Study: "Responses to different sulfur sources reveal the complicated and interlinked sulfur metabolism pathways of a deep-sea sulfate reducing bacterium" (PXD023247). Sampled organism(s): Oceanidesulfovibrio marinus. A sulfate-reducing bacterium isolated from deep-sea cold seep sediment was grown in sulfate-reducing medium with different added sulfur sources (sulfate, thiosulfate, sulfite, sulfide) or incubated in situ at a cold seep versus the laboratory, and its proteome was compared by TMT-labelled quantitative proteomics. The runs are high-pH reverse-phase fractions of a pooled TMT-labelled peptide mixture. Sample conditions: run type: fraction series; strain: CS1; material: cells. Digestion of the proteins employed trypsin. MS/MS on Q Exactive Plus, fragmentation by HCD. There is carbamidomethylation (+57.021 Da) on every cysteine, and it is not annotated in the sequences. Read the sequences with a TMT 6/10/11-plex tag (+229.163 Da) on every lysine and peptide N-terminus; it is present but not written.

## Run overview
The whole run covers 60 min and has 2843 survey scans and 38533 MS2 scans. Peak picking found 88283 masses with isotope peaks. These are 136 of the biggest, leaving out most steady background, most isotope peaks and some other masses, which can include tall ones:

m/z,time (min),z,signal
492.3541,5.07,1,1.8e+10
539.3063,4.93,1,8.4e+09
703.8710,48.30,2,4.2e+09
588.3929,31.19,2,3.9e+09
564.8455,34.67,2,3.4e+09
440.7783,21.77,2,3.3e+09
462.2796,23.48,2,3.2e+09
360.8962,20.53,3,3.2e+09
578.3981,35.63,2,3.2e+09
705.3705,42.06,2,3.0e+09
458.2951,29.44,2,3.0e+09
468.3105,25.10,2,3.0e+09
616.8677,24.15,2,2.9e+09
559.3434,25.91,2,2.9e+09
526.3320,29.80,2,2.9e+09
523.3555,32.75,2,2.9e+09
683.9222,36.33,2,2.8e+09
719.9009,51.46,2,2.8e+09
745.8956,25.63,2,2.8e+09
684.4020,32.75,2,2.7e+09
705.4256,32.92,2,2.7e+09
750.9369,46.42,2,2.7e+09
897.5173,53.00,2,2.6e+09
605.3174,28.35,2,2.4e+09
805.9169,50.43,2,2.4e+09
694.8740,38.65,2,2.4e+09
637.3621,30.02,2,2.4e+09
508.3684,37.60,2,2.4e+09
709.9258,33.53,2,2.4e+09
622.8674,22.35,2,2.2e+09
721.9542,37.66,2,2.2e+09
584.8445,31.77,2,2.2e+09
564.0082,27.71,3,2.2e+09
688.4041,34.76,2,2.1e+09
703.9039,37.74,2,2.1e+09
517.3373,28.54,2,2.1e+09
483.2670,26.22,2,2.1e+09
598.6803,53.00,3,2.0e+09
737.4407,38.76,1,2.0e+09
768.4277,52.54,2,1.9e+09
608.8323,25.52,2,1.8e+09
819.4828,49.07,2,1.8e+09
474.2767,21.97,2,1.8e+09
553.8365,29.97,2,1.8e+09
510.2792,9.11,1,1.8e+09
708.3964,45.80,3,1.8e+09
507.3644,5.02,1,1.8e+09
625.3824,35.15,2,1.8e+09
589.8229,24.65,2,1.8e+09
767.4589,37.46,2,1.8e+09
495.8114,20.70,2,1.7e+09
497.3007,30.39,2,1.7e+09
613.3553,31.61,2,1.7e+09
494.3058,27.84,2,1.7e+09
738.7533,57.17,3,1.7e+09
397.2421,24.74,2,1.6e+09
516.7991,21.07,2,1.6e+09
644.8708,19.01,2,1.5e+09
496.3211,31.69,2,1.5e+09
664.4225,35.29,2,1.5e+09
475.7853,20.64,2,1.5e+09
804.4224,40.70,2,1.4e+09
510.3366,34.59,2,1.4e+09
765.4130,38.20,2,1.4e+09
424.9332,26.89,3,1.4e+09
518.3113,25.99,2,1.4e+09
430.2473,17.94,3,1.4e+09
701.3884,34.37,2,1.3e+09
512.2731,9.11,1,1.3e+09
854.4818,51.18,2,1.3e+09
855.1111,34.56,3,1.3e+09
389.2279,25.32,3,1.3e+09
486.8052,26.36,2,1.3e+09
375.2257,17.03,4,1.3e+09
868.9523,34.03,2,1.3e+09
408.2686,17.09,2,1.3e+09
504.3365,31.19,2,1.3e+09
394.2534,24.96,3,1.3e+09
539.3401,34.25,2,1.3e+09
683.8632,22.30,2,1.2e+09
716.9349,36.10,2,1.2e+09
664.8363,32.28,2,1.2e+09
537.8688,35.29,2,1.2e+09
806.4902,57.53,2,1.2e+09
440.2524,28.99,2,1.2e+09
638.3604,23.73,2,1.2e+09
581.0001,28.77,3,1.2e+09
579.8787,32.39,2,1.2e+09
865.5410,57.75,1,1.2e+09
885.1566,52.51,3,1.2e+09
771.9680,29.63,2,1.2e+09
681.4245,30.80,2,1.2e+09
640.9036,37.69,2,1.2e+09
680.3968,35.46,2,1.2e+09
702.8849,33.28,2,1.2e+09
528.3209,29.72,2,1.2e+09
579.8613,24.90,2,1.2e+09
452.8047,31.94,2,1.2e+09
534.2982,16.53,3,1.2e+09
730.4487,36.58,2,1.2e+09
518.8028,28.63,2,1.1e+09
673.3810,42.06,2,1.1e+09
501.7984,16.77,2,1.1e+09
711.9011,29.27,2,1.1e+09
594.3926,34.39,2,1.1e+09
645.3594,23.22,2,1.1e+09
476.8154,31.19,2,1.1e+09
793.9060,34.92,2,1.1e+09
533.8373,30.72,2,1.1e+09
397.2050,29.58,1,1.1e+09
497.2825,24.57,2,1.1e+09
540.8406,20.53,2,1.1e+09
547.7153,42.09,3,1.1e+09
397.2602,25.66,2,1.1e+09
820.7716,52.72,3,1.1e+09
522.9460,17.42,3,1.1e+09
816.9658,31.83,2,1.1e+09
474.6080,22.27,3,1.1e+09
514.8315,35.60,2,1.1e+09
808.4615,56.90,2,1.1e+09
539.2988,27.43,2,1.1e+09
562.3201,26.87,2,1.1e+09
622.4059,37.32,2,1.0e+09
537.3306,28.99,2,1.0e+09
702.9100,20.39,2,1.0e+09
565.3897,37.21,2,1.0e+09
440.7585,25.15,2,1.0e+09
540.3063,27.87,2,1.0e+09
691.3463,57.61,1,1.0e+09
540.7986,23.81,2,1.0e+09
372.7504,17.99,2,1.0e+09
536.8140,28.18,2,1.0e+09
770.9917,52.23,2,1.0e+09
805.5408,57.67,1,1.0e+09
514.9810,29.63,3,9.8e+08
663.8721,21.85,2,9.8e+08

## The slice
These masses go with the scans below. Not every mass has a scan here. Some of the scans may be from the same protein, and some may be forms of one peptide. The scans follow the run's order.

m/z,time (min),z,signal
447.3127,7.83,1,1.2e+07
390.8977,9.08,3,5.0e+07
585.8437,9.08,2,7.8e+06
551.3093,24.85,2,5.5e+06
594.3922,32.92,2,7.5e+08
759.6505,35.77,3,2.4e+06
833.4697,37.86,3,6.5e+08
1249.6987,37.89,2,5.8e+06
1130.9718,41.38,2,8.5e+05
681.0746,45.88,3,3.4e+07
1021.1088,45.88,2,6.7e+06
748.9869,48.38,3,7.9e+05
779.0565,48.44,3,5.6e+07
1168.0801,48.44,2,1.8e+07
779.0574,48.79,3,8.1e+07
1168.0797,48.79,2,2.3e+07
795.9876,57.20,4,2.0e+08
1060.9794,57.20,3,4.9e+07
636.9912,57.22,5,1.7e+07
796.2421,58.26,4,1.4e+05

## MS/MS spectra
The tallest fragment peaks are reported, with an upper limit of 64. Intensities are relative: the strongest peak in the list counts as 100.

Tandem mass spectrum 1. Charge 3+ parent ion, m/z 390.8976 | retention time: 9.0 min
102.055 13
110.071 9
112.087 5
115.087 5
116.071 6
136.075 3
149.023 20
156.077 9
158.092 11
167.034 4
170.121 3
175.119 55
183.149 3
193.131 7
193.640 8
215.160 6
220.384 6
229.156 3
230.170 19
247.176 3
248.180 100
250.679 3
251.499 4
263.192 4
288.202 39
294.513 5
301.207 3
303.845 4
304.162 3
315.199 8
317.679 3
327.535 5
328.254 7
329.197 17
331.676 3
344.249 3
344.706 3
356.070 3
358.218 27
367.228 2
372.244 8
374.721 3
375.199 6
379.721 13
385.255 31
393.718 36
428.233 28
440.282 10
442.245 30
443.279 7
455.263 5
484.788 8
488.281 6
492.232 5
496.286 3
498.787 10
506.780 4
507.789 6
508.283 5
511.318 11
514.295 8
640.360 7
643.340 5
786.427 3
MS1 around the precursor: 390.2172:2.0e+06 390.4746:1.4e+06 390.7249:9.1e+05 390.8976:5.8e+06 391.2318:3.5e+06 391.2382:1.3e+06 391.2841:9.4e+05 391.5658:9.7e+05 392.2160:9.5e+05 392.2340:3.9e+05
Proposed sequence: RAAEEPLR
Assignment confidence: 0.99
From: Chaperonin GroEL (groL, A0A6P1ZMB9)
Interpreted peaks: 102.055 immonium E, 112.087 immonium R-NH3, 158.092 y1-NH3, 175.119 y1, 193.131 y3^2, 193.640 b1^2, 229.156 b2^2, 230.170 tag ion, 288.202 y2, 329.197 b4^2, 385.255 y3, 393.718 b5^2, 440.282 b2-NH3, 442.245 b6^2, 496.286 y4-H2O, 498.787 b7^2, 511.318 b3-NH3, 514.295 y4, 640.360 b4-NH3, 643.340 y5, 786.427 b5

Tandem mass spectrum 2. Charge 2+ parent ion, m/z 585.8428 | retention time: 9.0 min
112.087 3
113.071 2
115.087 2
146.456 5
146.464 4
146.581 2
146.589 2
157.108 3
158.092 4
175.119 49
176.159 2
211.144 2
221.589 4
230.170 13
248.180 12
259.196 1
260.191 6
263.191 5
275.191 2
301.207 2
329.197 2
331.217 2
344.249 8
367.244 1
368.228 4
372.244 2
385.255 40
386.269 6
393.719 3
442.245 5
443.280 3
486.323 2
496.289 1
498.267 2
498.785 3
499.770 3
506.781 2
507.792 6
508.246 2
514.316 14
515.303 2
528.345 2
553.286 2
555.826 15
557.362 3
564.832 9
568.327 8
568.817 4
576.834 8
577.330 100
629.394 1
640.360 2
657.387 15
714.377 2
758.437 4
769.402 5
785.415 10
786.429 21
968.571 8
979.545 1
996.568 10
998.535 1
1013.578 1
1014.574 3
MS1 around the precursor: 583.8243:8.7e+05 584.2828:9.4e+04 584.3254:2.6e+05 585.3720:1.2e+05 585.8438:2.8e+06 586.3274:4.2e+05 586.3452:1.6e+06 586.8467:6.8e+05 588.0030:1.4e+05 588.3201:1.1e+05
The same neutral mass as scan 1, at another charge and at about the same time. Recurring here: that scan's b4^2, b5, b5^2, b6^2, b7^2, y1 and y3.
Proposed sequence: RAAEEPLR
Assignment confidence: 0.99
From: Chaperonin GroEL (groL, A0A6P1ZMB9)
Interpreted peaks: 112.087 immonium R-NH3, 157.108 y1-H2O, 158.092 y1-NH3, 175.119 y1, 211.144 internal-PL, 230.170 tag ion, 329.197 b4^2, 367.244 y3-H2O, 368.228 y3-NH3, 385.255 y3, 386.269 b1, 393.719 b5^2, 442.245 b6^2, 496.289 y4-H2O, 498.785 b7^2, 528.345 b3, 576.834 parent-H2O^2, 577.330 parent-NH3^2, 629.394 a4, 640.360 b4-NH3, 657.387 b4, 714.377 y6, 758.437 a5, 769.402 b5-NH3, 785.415 y7, 786.429 b5, 968.571 a7, 979.545 b7-NH3, 996.568 b7

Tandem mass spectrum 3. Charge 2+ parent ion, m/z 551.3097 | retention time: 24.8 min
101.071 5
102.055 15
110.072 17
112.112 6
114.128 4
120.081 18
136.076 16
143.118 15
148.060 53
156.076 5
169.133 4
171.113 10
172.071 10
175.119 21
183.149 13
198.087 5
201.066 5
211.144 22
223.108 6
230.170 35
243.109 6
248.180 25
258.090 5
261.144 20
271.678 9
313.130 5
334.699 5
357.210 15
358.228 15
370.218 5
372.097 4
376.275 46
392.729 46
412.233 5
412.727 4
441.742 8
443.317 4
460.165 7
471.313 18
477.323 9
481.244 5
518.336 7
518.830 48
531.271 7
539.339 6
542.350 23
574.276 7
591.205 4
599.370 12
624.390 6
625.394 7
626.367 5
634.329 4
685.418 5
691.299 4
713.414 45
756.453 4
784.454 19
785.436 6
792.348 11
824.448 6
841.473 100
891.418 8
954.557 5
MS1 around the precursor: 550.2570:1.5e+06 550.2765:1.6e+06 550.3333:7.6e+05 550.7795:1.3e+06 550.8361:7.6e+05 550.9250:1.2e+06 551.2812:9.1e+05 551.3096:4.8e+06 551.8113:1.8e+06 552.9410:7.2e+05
Proposed sequence: QIAGNAGLE
Assignment confidence: 0.99
From: Chaperonin GroEL (groL, A0A6P1ZMB9)
Interpreted peaks: 101.071 immonium Q, 102.055 immonium E, 148.060 y1, 230.170 tag ion, 243.109 internal-AGN, 261.144 y2, 358.228 b1, 443.317 a2, 471.313 b2, 542.350 b3, 599.370 b4, 685.418 a5, 713.414 b5, 756.453 a6, 784.454 b6, 824.448 b7-NH3, 841.473 b7, 954.557 b8

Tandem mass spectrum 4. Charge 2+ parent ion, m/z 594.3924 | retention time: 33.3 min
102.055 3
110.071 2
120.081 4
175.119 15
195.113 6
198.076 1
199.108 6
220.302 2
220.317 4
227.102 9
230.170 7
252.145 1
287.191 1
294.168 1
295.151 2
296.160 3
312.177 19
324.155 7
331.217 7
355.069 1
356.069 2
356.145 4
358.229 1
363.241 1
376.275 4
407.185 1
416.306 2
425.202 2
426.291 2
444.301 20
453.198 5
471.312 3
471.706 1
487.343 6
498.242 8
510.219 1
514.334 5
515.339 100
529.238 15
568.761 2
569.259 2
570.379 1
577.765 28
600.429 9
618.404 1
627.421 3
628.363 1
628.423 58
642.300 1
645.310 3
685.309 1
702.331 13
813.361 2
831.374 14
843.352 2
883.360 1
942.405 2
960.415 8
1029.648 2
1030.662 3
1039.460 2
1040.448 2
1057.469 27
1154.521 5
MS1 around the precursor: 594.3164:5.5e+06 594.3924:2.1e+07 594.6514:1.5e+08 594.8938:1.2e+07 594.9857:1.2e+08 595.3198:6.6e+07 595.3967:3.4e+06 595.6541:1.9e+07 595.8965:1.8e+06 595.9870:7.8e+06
Proposed sequence: unassigned

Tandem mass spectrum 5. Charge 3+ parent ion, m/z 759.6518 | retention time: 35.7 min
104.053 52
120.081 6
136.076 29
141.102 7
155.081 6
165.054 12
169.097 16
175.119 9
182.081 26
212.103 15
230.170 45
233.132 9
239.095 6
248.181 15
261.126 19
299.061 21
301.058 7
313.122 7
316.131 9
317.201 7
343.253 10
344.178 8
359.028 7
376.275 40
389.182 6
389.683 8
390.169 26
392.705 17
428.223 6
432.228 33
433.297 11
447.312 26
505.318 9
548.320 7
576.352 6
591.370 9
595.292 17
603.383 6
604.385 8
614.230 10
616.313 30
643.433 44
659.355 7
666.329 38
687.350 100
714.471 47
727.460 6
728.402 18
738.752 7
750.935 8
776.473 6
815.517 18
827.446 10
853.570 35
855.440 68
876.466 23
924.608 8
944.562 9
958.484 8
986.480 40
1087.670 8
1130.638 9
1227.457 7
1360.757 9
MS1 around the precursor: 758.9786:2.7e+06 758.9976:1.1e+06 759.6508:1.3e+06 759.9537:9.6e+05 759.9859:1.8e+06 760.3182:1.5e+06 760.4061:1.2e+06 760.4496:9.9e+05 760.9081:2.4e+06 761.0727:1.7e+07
Proposed sequence: EEGAAPAMPGGM(ox)GGMGGM(ox)GGMY
Assignment confidence: 0.30
Also possible: EEGAAPAMPGGM(ox)GGM(ox)GGMGGMY [0.25]; EEGAAPAMPGGMGGM(ox)GGM(ox)GGMY [0.25]
The peaks do not settle the modification site.
From: Chaperonin GroEL (groL, A0A6P1ZMB9), if the peptide is right
Interpreted peaks for the first candidate: 104.053 immonium M, 136.076 immonium Y, 182.081 y1, 212.103 internal-PGG, 230.170 tag ion, 313.122 y2, 616.313 b4, 659.355 a5, 687.350 b5, 827.446 a7, 855.440 b7, 958.484 a8, 986.480 b8, 1227.457 y14-CH4SO
Further peaks fit a co-eluting peptide: SDYAPIPVAK (2+), giving 376.275 y1, 432.228 b2, 447.312 y2, 595.292 b3, 643.433 y4, 666.329 b4, 853.570 y6, 876.466 b6, 924.608 y7, 1087.670 y8

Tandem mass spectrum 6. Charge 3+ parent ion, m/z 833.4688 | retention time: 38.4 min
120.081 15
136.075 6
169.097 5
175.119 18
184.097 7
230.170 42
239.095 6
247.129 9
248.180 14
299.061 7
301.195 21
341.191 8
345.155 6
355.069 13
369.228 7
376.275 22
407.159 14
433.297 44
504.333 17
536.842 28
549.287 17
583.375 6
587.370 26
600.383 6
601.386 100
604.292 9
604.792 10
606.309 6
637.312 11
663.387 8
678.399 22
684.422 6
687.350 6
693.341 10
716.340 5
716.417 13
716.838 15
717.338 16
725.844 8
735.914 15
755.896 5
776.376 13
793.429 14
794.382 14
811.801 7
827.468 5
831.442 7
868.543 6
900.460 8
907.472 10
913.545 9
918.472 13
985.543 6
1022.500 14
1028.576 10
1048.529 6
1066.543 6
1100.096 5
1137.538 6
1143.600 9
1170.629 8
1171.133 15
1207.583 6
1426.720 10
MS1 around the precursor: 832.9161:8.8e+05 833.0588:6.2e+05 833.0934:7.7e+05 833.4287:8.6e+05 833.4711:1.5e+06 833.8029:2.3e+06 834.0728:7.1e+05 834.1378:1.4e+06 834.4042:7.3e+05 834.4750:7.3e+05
Proposed sequence: AVESVKPADDDELAGVGIVR
Assignment confidence: 0.90
From: Chaperonin GroEL (groL, A0A6P1ZMB9)
Interpreted peaks: 175.119 y1, 230.170 tag ion, 536.842 b6^2, 600.383 y6, 678.399 b9^2, 735.914 b10^2, 793.429 b11^2, 827.468 parent-H2O^3, 913.545 y9, 985.543 y17^2, 1028.576 y10, 1143.600 y11, 1426.720 y14

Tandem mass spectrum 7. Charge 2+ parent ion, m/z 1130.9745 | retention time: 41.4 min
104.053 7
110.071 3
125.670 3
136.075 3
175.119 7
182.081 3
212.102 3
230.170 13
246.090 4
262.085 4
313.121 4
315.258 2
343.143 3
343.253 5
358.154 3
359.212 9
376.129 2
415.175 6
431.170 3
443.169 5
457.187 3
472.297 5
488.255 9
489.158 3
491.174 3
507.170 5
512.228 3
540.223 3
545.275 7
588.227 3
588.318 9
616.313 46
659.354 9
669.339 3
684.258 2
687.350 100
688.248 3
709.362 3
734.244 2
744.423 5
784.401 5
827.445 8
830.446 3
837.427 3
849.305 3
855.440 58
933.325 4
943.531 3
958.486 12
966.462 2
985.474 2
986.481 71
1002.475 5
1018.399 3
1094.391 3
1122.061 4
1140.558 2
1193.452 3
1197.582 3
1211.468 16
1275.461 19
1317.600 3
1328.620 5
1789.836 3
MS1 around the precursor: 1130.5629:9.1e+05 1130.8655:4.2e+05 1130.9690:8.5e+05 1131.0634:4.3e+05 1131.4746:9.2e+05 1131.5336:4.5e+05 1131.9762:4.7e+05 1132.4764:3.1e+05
Proposed sequence: EEGAAPAMPGGMGGMGGM(ox)GGMY
Assignment confidence: 0.80
Also possible: EEGAAPAMPGGMGGM(ox)GGMGGMY [0.15]; EEGAAPAMPGGMGGMGGMGGM(ox)Y [0.05]
The peaks do not settle the modification site.
From: Chaperonin GroEL (groL, A0A6P1ZMB9)
Interpreted peaks for the first candidate: 104.053 immonium M, 136.075 immonium Y, 182.081 y1, 212.102 internal-PGG, 230.170 tag ion, 246.090 internal-GGM, 262.085 internal-GGM(ox), 313.121 y2, 343.143 internal-MPGG, 359.212 b1, 457.187 internal-PGGMGG, 488.255 b2, 545.275 b3, 588.318 a4, 616.313 b4, 659.354 a5, 669.339 b5-H2O, 687.350 b5, 688.248 y7, 784.401 b6, 827.445 a7, 837.427 b7-H2O, 855.440 b7, 933.325 y10, 958.486 a8, 986.481 b8, 1140.558 b10, 1197.582 b11, 1211.468 y14-CH4SO, 1275.461 y14, 1328.620 b12

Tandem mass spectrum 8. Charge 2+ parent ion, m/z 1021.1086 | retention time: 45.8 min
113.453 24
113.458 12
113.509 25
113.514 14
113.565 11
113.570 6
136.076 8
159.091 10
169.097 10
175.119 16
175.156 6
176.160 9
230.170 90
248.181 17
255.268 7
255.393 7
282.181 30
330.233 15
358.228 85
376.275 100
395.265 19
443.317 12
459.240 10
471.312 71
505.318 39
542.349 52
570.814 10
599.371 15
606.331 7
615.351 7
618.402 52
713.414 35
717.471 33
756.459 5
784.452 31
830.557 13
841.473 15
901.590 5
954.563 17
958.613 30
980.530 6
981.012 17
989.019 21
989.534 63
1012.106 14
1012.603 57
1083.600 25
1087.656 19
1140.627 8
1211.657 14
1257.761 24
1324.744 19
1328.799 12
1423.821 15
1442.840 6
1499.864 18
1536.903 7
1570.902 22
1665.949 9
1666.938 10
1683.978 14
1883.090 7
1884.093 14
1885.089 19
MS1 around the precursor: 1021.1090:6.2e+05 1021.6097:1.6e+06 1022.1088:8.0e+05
Against scan 3, this peptide measures about 939.60 Da heavier. Recurring here: that scan's b1, b2, b3, b4, b5, b6, b7 and b8. Shifted by that mass: that scan's y1 to 1087.656 (y8 here).
Proposed sequence: QIAGNAGLEGAIVLEK
Assignment confidence: 0.99
From: Chaperonin GroEL (groL, A0A6P1ZMB9)
Interpreted peaks: 230.170 tag ion, 330.233 a1, 358.228 b1, 376.275 y1, 443.317 a2, 471.312 b2, 505.318 y2, 542.349 b3, 599.371 b4, 618.402 y3, 713.414 b5, 717.471 y4, 756.459 a6, 784.452 b6, 830.557 y5, 841.473 b7, 901.590 y6, 954.563 b8, 958.613 y7, 1012.106 parent-H2O^2, 1012.603 parent-NH3^2, 1083.600 b9, 1087.656 y8, 1140.627 b10, 1211.657 b11, 1257.761 y10, 1324.744 b12, 1328.799 y11, 1423.821 b13, 1442.840 y12, 1499.864 y13, 1536.903 b14, 1570.902 y14, 1665.949 b15, 1683.978 y15

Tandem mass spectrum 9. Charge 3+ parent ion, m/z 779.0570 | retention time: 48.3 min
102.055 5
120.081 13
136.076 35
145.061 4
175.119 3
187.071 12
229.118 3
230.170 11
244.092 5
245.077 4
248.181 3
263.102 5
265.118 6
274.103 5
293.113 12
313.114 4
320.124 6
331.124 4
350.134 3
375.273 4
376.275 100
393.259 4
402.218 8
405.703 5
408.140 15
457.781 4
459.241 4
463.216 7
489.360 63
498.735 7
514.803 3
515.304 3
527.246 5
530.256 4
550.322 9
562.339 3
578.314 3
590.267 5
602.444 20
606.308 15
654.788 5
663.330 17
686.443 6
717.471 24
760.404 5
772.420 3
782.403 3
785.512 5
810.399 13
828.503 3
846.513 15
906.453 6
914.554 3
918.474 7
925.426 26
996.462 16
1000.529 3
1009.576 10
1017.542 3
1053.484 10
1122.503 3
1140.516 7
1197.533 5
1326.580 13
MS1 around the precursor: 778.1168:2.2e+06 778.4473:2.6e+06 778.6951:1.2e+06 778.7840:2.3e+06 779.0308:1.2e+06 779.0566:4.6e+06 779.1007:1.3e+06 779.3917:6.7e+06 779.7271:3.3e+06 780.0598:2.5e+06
Proposed sequence: GDGFGFN(deam)AGSGEYEDLIK
Assignment confidence: 0.99
From: Chaperonin GroEL (groL, A0A6P1ZMB9)
Interpreted peaks: 102.055 immonium E, 120.081 immonium F, 136.076 immonium Y, 145.061 internal-GS, 187.071 internal-N(deam)A, 229.118 internal-DL, 230.170 tag ion, 244.092 internal-N(deam)AG, 245.077 internal-ED, 263.102 internal-FN(deam), 265.118 internal-EY-CO, 274.103 internal-SGE, 293.113 internal-EY, 320.124 internal-DGF, 331.124 internal-N(deam)AGS, 350.134 internal-GEY, 376.275 y1, 402.218 b2, 408.140 internal-YED, 459.241 b3, 489.360 y2, 578.314 a4, 602.444 y3, 606.308 b4, 663.330 b5, 717.471 y4, 782.403 a6, 810.399 b6, 828.503 y5-H2O, 846.513 y5, 925.426 b7, 996.462 b8, 1009.576 y6, 1053.484 b9, 1122.503 b10-H2O, 1140.516 b10, 1197.533 b11, 1326.580 b12

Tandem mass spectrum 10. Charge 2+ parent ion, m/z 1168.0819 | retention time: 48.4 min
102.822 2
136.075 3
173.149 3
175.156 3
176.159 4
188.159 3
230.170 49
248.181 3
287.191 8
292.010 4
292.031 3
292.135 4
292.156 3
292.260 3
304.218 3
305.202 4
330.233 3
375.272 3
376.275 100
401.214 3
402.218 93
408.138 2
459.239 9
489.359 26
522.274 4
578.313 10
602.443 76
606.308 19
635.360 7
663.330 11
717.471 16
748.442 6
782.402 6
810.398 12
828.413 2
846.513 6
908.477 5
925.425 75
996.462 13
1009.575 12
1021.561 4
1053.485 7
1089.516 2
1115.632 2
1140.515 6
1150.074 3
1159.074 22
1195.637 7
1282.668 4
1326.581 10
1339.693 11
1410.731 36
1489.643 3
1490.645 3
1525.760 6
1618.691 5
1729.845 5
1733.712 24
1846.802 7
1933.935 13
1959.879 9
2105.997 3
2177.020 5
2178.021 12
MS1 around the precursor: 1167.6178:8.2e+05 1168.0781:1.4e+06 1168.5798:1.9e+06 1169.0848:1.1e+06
Same neutral mass as scan 9, at another charge and at about the same time. Shared peaks include that scan's b10, b12, y1, y2, y3, y4, y5 and y6.
Proposed sequence: GDGFGFN(deam)AGSGEYEDLIK
Assignment confidence: 0.99
From: Chaperonin GroEL (groL, A0A6P1ZMB9)
Interpreted peaks: 136.075 immonium Y, 230.170 tag ion, 287.191 b1, 376.275 y1, 402.218 b2, 408.138 internal-YED, 459.239 b3, 489.359 y2, 578.313 a4, 602.443 y3, 606.308 b4, 663.330 b5, 717.471 y4, 782.402 a6, 810.398 b6, 846.513 y5, 925.425 b7, 996.462 b8, 1009.575 y6, 1053.485 b9, 1140.515 b10, 1159.074 parent-H2O^2, 1195.637 y8, 1282.668 y9, 1326.581 b12, 1339.693 y10, 1410.731 y11, 1489.643 b13, 1490.645 b13 M+1, 1525.760 y12, 1618.691 b14, 1729.845 y14, 1733.712 b15, 1846.802 b16, 1933.935 y16, 1959.879 b17

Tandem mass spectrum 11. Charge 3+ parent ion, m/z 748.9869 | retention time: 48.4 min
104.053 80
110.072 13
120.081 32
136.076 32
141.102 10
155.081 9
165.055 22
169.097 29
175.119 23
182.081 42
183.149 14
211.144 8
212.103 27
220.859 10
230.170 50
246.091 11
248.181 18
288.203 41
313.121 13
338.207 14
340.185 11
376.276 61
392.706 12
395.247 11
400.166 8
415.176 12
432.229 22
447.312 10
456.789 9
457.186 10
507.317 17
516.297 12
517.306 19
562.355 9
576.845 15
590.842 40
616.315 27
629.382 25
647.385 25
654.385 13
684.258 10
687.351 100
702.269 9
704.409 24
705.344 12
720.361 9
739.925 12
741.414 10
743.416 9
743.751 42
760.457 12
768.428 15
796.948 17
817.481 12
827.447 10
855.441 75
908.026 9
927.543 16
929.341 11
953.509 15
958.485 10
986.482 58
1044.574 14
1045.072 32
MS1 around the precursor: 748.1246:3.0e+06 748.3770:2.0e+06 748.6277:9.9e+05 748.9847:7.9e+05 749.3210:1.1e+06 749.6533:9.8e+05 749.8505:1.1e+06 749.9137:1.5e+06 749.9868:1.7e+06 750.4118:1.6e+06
Proposed sequence: EEGAAPAMPGGMGGMGGMGGMY
Assignment confidence: 0.90
From: Chaperonin GroEL (groL, A0A6P1ZMB9)
Interpreted peaks: 104.053 immonium M, 136.076 immonium Y, 182.081 y1, 212.103 internal-PGG, 230.170 tag ion, 246.091 internal-GGM, 313.121 y2, 400.166 internal-PGGMG, 457.186 internal-PGGMGG, 616.315 b4, 687.351 b5, 827.447 a7, 855.441 b7, 958.485 a8, 986.482 b8

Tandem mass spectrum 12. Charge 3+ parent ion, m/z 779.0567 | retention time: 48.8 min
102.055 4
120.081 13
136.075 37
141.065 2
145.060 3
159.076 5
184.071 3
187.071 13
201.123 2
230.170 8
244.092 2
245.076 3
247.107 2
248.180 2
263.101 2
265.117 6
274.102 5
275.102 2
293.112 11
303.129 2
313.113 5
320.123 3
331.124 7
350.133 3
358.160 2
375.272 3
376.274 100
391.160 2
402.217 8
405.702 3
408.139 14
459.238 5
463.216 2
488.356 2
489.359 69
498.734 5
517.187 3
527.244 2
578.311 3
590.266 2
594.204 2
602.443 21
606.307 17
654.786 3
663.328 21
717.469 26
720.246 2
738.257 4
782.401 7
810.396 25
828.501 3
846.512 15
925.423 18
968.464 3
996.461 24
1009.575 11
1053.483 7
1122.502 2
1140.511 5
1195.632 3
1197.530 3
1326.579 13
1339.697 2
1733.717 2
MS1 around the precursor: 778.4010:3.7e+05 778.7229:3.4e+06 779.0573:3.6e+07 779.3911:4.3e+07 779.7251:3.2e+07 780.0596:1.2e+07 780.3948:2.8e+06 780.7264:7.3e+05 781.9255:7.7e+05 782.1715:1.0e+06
The same precursor as scan 9. Shared peaks include that scan's b11, b12, y1, y2, y3, y4, y5 and y6.
Proposed sequence: GDGFGFN(deam)AGSGEYEDLIK
Assignment confidence: 0.99
From: Chaperonin GroEL (groL, A0A6P1ZMB9)
Interpreted peaks: 102.055 immonium E, 120.081 immonium F, 136.075 immonium Y, 145.060 internal-GS, 159.076 internal-N(deam)A-CO, 187.071 internal-N(deam)A, 230.170 tag ion, 244.092 internal-N(deam)AG, 245.076 internal-ED, 263.101 internal-FN(deam), 265.117 internal-EY-CO, 274.102 internal-SGE, 275.102 internal-EY-H2O, 293.112 internal-EY, 320.123 internal-DGF, 331.124 internal-N(deam)AGS, 350.133 internal-GEY, 358.160 internal-EDL, 376.274 y1, 391.160 internal-GFN(deam)A, 402.217 b2, 408.139 internal-YED, 459.238 b3, 489.359 y2, 578.311 a4, 602.443 y3, 606.307 b4, 663.328 b5, 717.469 y4, 782.401 a6, 810.396 b6, 828.501 y5-H2O, 846.512 y5, 925.423 b7, 968.464 a8, 996.461 b8, 1009.575 y6, 1053.483 b9, 1122.502 b10-H2O, 1140.511 b10, 1195.632 y8, 1197.530 b11, 1326.579 b12, 1339.697 y10, 1733.717 b15

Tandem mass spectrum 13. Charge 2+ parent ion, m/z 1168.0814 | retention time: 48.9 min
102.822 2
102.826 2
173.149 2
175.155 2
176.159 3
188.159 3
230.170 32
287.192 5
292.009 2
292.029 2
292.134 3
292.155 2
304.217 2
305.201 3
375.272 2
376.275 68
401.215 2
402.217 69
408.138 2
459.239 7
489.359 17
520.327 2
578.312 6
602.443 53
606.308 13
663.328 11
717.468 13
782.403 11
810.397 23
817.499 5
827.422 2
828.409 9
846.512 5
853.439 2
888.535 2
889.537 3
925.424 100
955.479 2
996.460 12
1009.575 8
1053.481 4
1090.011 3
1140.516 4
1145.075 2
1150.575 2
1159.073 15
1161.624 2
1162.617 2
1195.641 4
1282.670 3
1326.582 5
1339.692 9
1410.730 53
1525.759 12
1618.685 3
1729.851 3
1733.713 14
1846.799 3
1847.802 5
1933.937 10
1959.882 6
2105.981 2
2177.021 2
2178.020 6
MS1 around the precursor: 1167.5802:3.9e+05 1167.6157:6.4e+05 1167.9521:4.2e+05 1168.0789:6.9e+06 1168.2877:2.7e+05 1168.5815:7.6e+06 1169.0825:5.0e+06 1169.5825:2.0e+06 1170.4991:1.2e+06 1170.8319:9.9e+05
Same neutral mass as scan 12, at another charge and at about the same time. The peaks in common include that scan's y1, y2, y3, y4, y5, y6, y8 and y10.
Proposed sequence: GDGFGFN(deam)AGSGEYEDLIK
Assignment confidence: 0.99
From: Chaperonin GroEL (groL, A0A6P1ZMB9)
Interpreted peaks: 230.170 tag ion, 287.192 b1, 376.275 y1, 402.217 b2, 408.138 internal-YED, 459.239 b3, 489.359 y2, 578.312 a4, 602.443 y3, 606.308 b4, 663.328 b5, 717.468 y4, 782.403 a6, 810.397 b6, 828.409 y13-NH3^2, 846.512 y5, 925.424 b7, 996.460 b8, 1009.575 y6, 1053.481 b9, 1140.516 b10, 1159.073 parent-H2O^2, 1195.641 y8, 1282.670 y9, 1326.582 b12, 1339.692 y10, 1410.730 y11, 1525.759 y12, 1618.685 b14, 1729.851 y14, 1733.713 b15, 1846.799 b16, 1847.802 b16 M+1, 1933.937 y16, 1959.882 b17

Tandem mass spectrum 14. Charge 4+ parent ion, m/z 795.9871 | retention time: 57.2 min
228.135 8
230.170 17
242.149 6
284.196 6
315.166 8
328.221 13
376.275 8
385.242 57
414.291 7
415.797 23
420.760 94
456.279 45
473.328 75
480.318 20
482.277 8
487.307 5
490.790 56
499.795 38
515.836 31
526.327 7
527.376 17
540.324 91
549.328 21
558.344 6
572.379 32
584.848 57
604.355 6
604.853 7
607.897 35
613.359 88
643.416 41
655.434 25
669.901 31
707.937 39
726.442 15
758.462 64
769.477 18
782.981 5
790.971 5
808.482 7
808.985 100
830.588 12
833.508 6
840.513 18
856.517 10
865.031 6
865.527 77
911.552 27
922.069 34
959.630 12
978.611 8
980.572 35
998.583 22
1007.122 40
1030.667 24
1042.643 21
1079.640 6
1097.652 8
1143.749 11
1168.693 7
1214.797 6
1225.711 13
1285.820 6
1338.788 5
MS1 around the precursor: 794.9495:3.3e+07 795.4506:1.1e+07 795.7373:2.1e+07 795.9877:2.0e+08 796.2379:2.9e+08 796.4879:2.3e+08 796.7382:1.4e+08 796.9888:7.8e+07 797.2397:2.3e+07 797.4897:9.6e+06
Proposed sequence: IALQNAASVAGLLLTTEAAIAEKPK
Assignment confidence: 0.99
From: Chaperonin GroEL (groL, A0A6P1ZMB9)
Interpreted peaks: 228.135 internal-VAG, 230.170 tag ion, 242.149 internal-LQ, 284.196 internal-GLL, 315.166 internal-SVAG, 328.221 internal-LLT, 376.275 y1, 414.291 b2, 415.797 y3^2, 473.328 y2, 480.318 y4^2, 487.307 internal-EK, 515.836 y5^2, 527.376 b3, 558.344 internal-AEK, 572.379 y6^2, 607.897 y7^2, 643.416 y8^2, 655.434 b4, 707.937 y9^2, 758.462 y10^2, 769.477 b5, 808.985 y11^2, 830.588 y3, 840.513 b6, 856.517 y12-H2O^2, 865.527 y12^2, 911.552 b7, 922.069 y13^2, 959.630 y4, 978.611 y14^2, 980.572 b8-H2O, 998.583 b8, 1007.122 y15^2, 1030.667 y5, 1042.643 y16^2, 1079.640 b9-H2O, 1097.652 b9, 1143.749 y6, 1168.693 b10, 1214.797 y7, 1225.711 b11, 1285.820 y8, 1338.788 b12

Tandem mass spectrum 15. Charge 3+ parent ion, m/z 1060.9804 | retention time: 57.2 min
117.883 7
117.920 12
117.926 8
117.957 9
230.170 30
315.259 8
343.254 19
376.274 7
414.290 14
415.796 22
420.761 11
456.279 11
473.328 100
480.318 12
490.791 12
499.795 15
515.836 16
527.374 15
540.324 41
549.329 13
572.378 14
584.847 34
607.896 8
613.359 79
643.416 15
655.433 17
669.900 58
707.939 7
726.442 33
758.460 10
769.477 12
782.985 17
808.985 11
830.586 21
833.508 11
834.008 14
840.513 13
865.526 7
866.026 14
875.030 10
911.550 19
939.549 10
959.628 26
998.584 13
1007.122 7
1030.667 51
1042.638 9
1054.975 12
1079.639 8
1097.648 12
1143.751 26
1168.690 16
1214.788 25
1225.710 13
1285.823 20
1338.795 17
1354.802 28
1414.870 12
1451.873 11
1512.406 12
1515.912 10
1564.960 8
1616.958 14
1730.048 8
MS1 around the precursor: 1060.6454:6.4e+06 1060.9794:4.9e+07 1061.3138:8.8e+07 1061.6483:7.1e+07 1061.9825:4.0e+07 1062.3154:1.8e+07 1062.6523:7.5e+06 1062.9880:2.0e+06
The same neutral mass as scan 14, at another charge and at about the same time. The peaks in common include scan 14's y8, y8^2, y9^2, y10^2, y11^2, y12^2, y15^2 and y16^2.
Proposed sequence: IALQNAASVAGLLLTTEAAIAEKPK
Assignment confidence: 0.99
From: Chaperonin GroEL (groL, A0A6P1ZMB9)
Interpreted peaks: 230.170 tag ion, 315.259 a1, 343.254 b1, 376.274 y1, 414.290 b2, 415.796 y3^2, 473.328 y2, 480.318 y4^2, 515.836 y5^2, 527.374 b3, 572.378 y6^2, 607.896 y7^2, 643.416 y8^2, 655.433 b4, 707.939 y9^2, 758.460 y10^2, 769.477 b5, 808.985 y11^2, 830.586 y3, 840.513 b6, 865.526 y12^2, 866.026 y12^2 M+1, 911.550 b7, 959.628 y4, 998.584 b8, 1007.122 y15^2, 1030.667 y5, 1042.638 y16^2, 1054.975 parent-H2O^3, 1079.639 b9-H2O, 1097.648 b9, 1143.751 y6, 1168.690 b10, 1214.788 y7, 1225.710 b11, 1285.823 y8, 1338.795 b12, 1354.802 b23^2, 1414.870 y9, 1451.873 b13, 1515.912 y10, 1564.960 b14, 1616.958 y11, 1730.048 y12

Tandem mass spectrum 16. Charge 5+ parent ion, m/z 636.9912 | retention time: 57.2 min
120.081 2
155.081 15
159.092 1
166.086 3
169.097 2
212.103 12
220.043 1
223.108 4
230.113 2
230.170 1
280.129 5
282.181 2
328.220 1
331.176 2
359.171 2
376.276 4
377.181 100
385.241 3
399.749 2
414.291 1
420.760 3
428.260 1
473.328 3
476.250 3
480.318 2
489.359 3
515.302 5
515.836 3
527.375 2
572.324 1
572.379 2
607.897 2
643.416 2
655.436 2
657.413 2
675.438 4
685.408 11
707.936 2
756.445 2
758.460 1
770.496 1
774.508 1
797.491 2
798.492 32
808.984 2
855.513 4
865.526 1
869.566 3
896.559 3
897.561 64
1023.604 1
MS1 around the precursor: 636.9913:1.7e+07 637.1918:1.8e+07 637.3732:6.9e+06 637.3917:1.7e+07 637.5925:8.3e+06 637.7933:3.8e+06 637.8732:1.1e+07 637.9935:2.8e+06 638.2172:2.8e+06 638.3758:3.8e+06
The same neutral mass as scan 15, in a different charge state and at about the same time. Recurring here: scan 15's y5^2, y6^2, y7^2, y8^2, y9^2, y10^2, y11^2 and y12^2.
Proposed sequence: IALQNAASVAGLLLTTEAAIAEKPK
Assignment confidence: 0.90
From: Chaperonin GroEL (groL, A0A6P1ZMB9)
Interpreted peaks: 230.170 tag ion, 376.276 y1, 414.291 b2, 473.328 y2, 480.318 y4^2, 515.836 y5^2, 527.375 b3, 572.379 y6^2, 607.897 y7^2, 643.416 y8^2, 655.436 b4, 707.936 y9^2, 758.460 y10^2, 808.984 y11^2, 865.526 y12^2

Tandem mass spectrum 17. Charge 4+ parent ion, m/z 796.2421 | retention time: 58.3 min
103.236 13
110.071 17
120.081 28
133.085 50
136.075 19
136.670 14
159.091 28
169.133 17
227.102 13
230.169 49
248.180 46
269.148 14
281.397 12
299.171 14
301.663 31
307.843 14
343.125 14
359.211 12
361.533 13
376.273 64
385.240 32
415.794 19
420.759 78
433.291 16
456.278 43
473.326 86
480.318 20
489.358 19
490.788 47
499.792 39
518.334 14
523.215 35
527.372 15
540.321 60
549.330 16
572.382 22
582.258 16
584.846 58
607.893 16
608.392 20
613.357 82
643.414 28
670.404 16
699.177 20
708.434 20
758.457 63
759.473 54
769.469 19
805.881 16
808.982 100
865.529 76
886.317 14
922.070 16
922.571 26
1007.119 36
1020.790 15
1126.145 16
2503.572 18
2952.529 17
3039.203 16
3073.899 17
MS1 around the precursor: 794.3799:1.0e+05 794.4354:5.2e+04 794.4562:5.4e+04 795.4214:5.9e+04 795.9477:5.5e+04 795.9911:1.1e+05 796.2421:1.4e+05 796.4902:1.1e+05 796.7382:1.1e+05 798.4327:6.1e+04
Proposed sequence: IALQNAASVAGLLLTTEAAIAEKPK isolated at M+1
Assignment confidence: 0.90
From: Chaperonin GroEL (groL, A0A6P1ZMB9)
Interpreted peaks: 230.169 tag ion, 376.273 y1, 415.794 y3^2, 473.326 y2, 480.318 y4^2, 527.372 b3, 572.382 y6^2, 607.893 y7^2, 608.392 y7^2 M+1, 643.414 y8^2, 758.457 y10^2, 769.469 b5, 808.982 y11^2, 865.529 y12^2, 922.070 y13^2, 922.571 y13^2 M+1, 1007.119 y15^2

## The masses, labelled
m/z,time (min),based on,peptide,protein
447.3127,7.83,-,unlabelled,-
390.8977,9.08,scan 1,RAAEEPLR,groL
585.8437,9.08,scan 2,RAAEEPLR,groL
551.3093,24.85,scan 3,QIAGNAGLE,groL
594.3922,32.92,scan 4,unlabelled,-
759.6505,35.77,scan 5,EEGAAPAMPGGM(ox)GGMGGM(ox)GGMY (only a guess),"groL, if the peptide is right"
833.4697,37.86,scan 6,AVESVKPADDDELAGVGIVR,groL
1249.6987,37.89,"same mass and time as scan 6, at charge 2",AVESVKPADDDELAGVGIVR,groL
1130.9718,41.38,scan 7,EEGAAPAMPGGMGGMGGM(ox)GGMY (site uncertain),groL
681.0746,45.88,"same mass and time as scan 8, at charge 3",QIAGNAGLEGAIVLEK,groL
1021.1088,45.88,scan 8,QIAGNAGLEGAIVLEK,groL
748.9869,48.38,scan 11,EEGAAPAMPGGMGGMGGMGGMY,groL
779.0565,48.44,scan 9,GDGFGFN(deam)AGSGEYEDLIK,groL
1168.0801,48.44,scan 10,GDGFGFN(deam)AGSGEYEDLIK,groL
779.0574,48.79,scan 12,GDGFGFN(deam)AGSGEYEDLIK,groL
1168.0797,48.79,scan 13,GDGFGFN(deam)AGSGEYEDLIK,groL
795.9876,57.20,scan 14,IALQNAASVAGLLLTTEAAIAEKPK,groL
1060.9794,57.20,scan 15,IALQNAASVAGLLLTTEAAIAEKPK,groL
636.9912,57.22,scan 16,IALQNAASVAGLLLTTEAAIAEKPK,groL
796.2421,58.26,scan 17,IALQNAASVAGLLLTTEAAIAEKPK isolated at M+1,groL

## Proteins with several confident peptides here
- Scans 1, 2, 3, 6, 7, 8, 9, 10, 11, 12, 13, 14, 15, 16 and 17: 7 peptides of Chaperonin GroEL (groL, A0A6P1ZMB9). These scans cover residues 424-467, 473-490 and 502-548 of its 548 residues. Scan 5 may belong here too.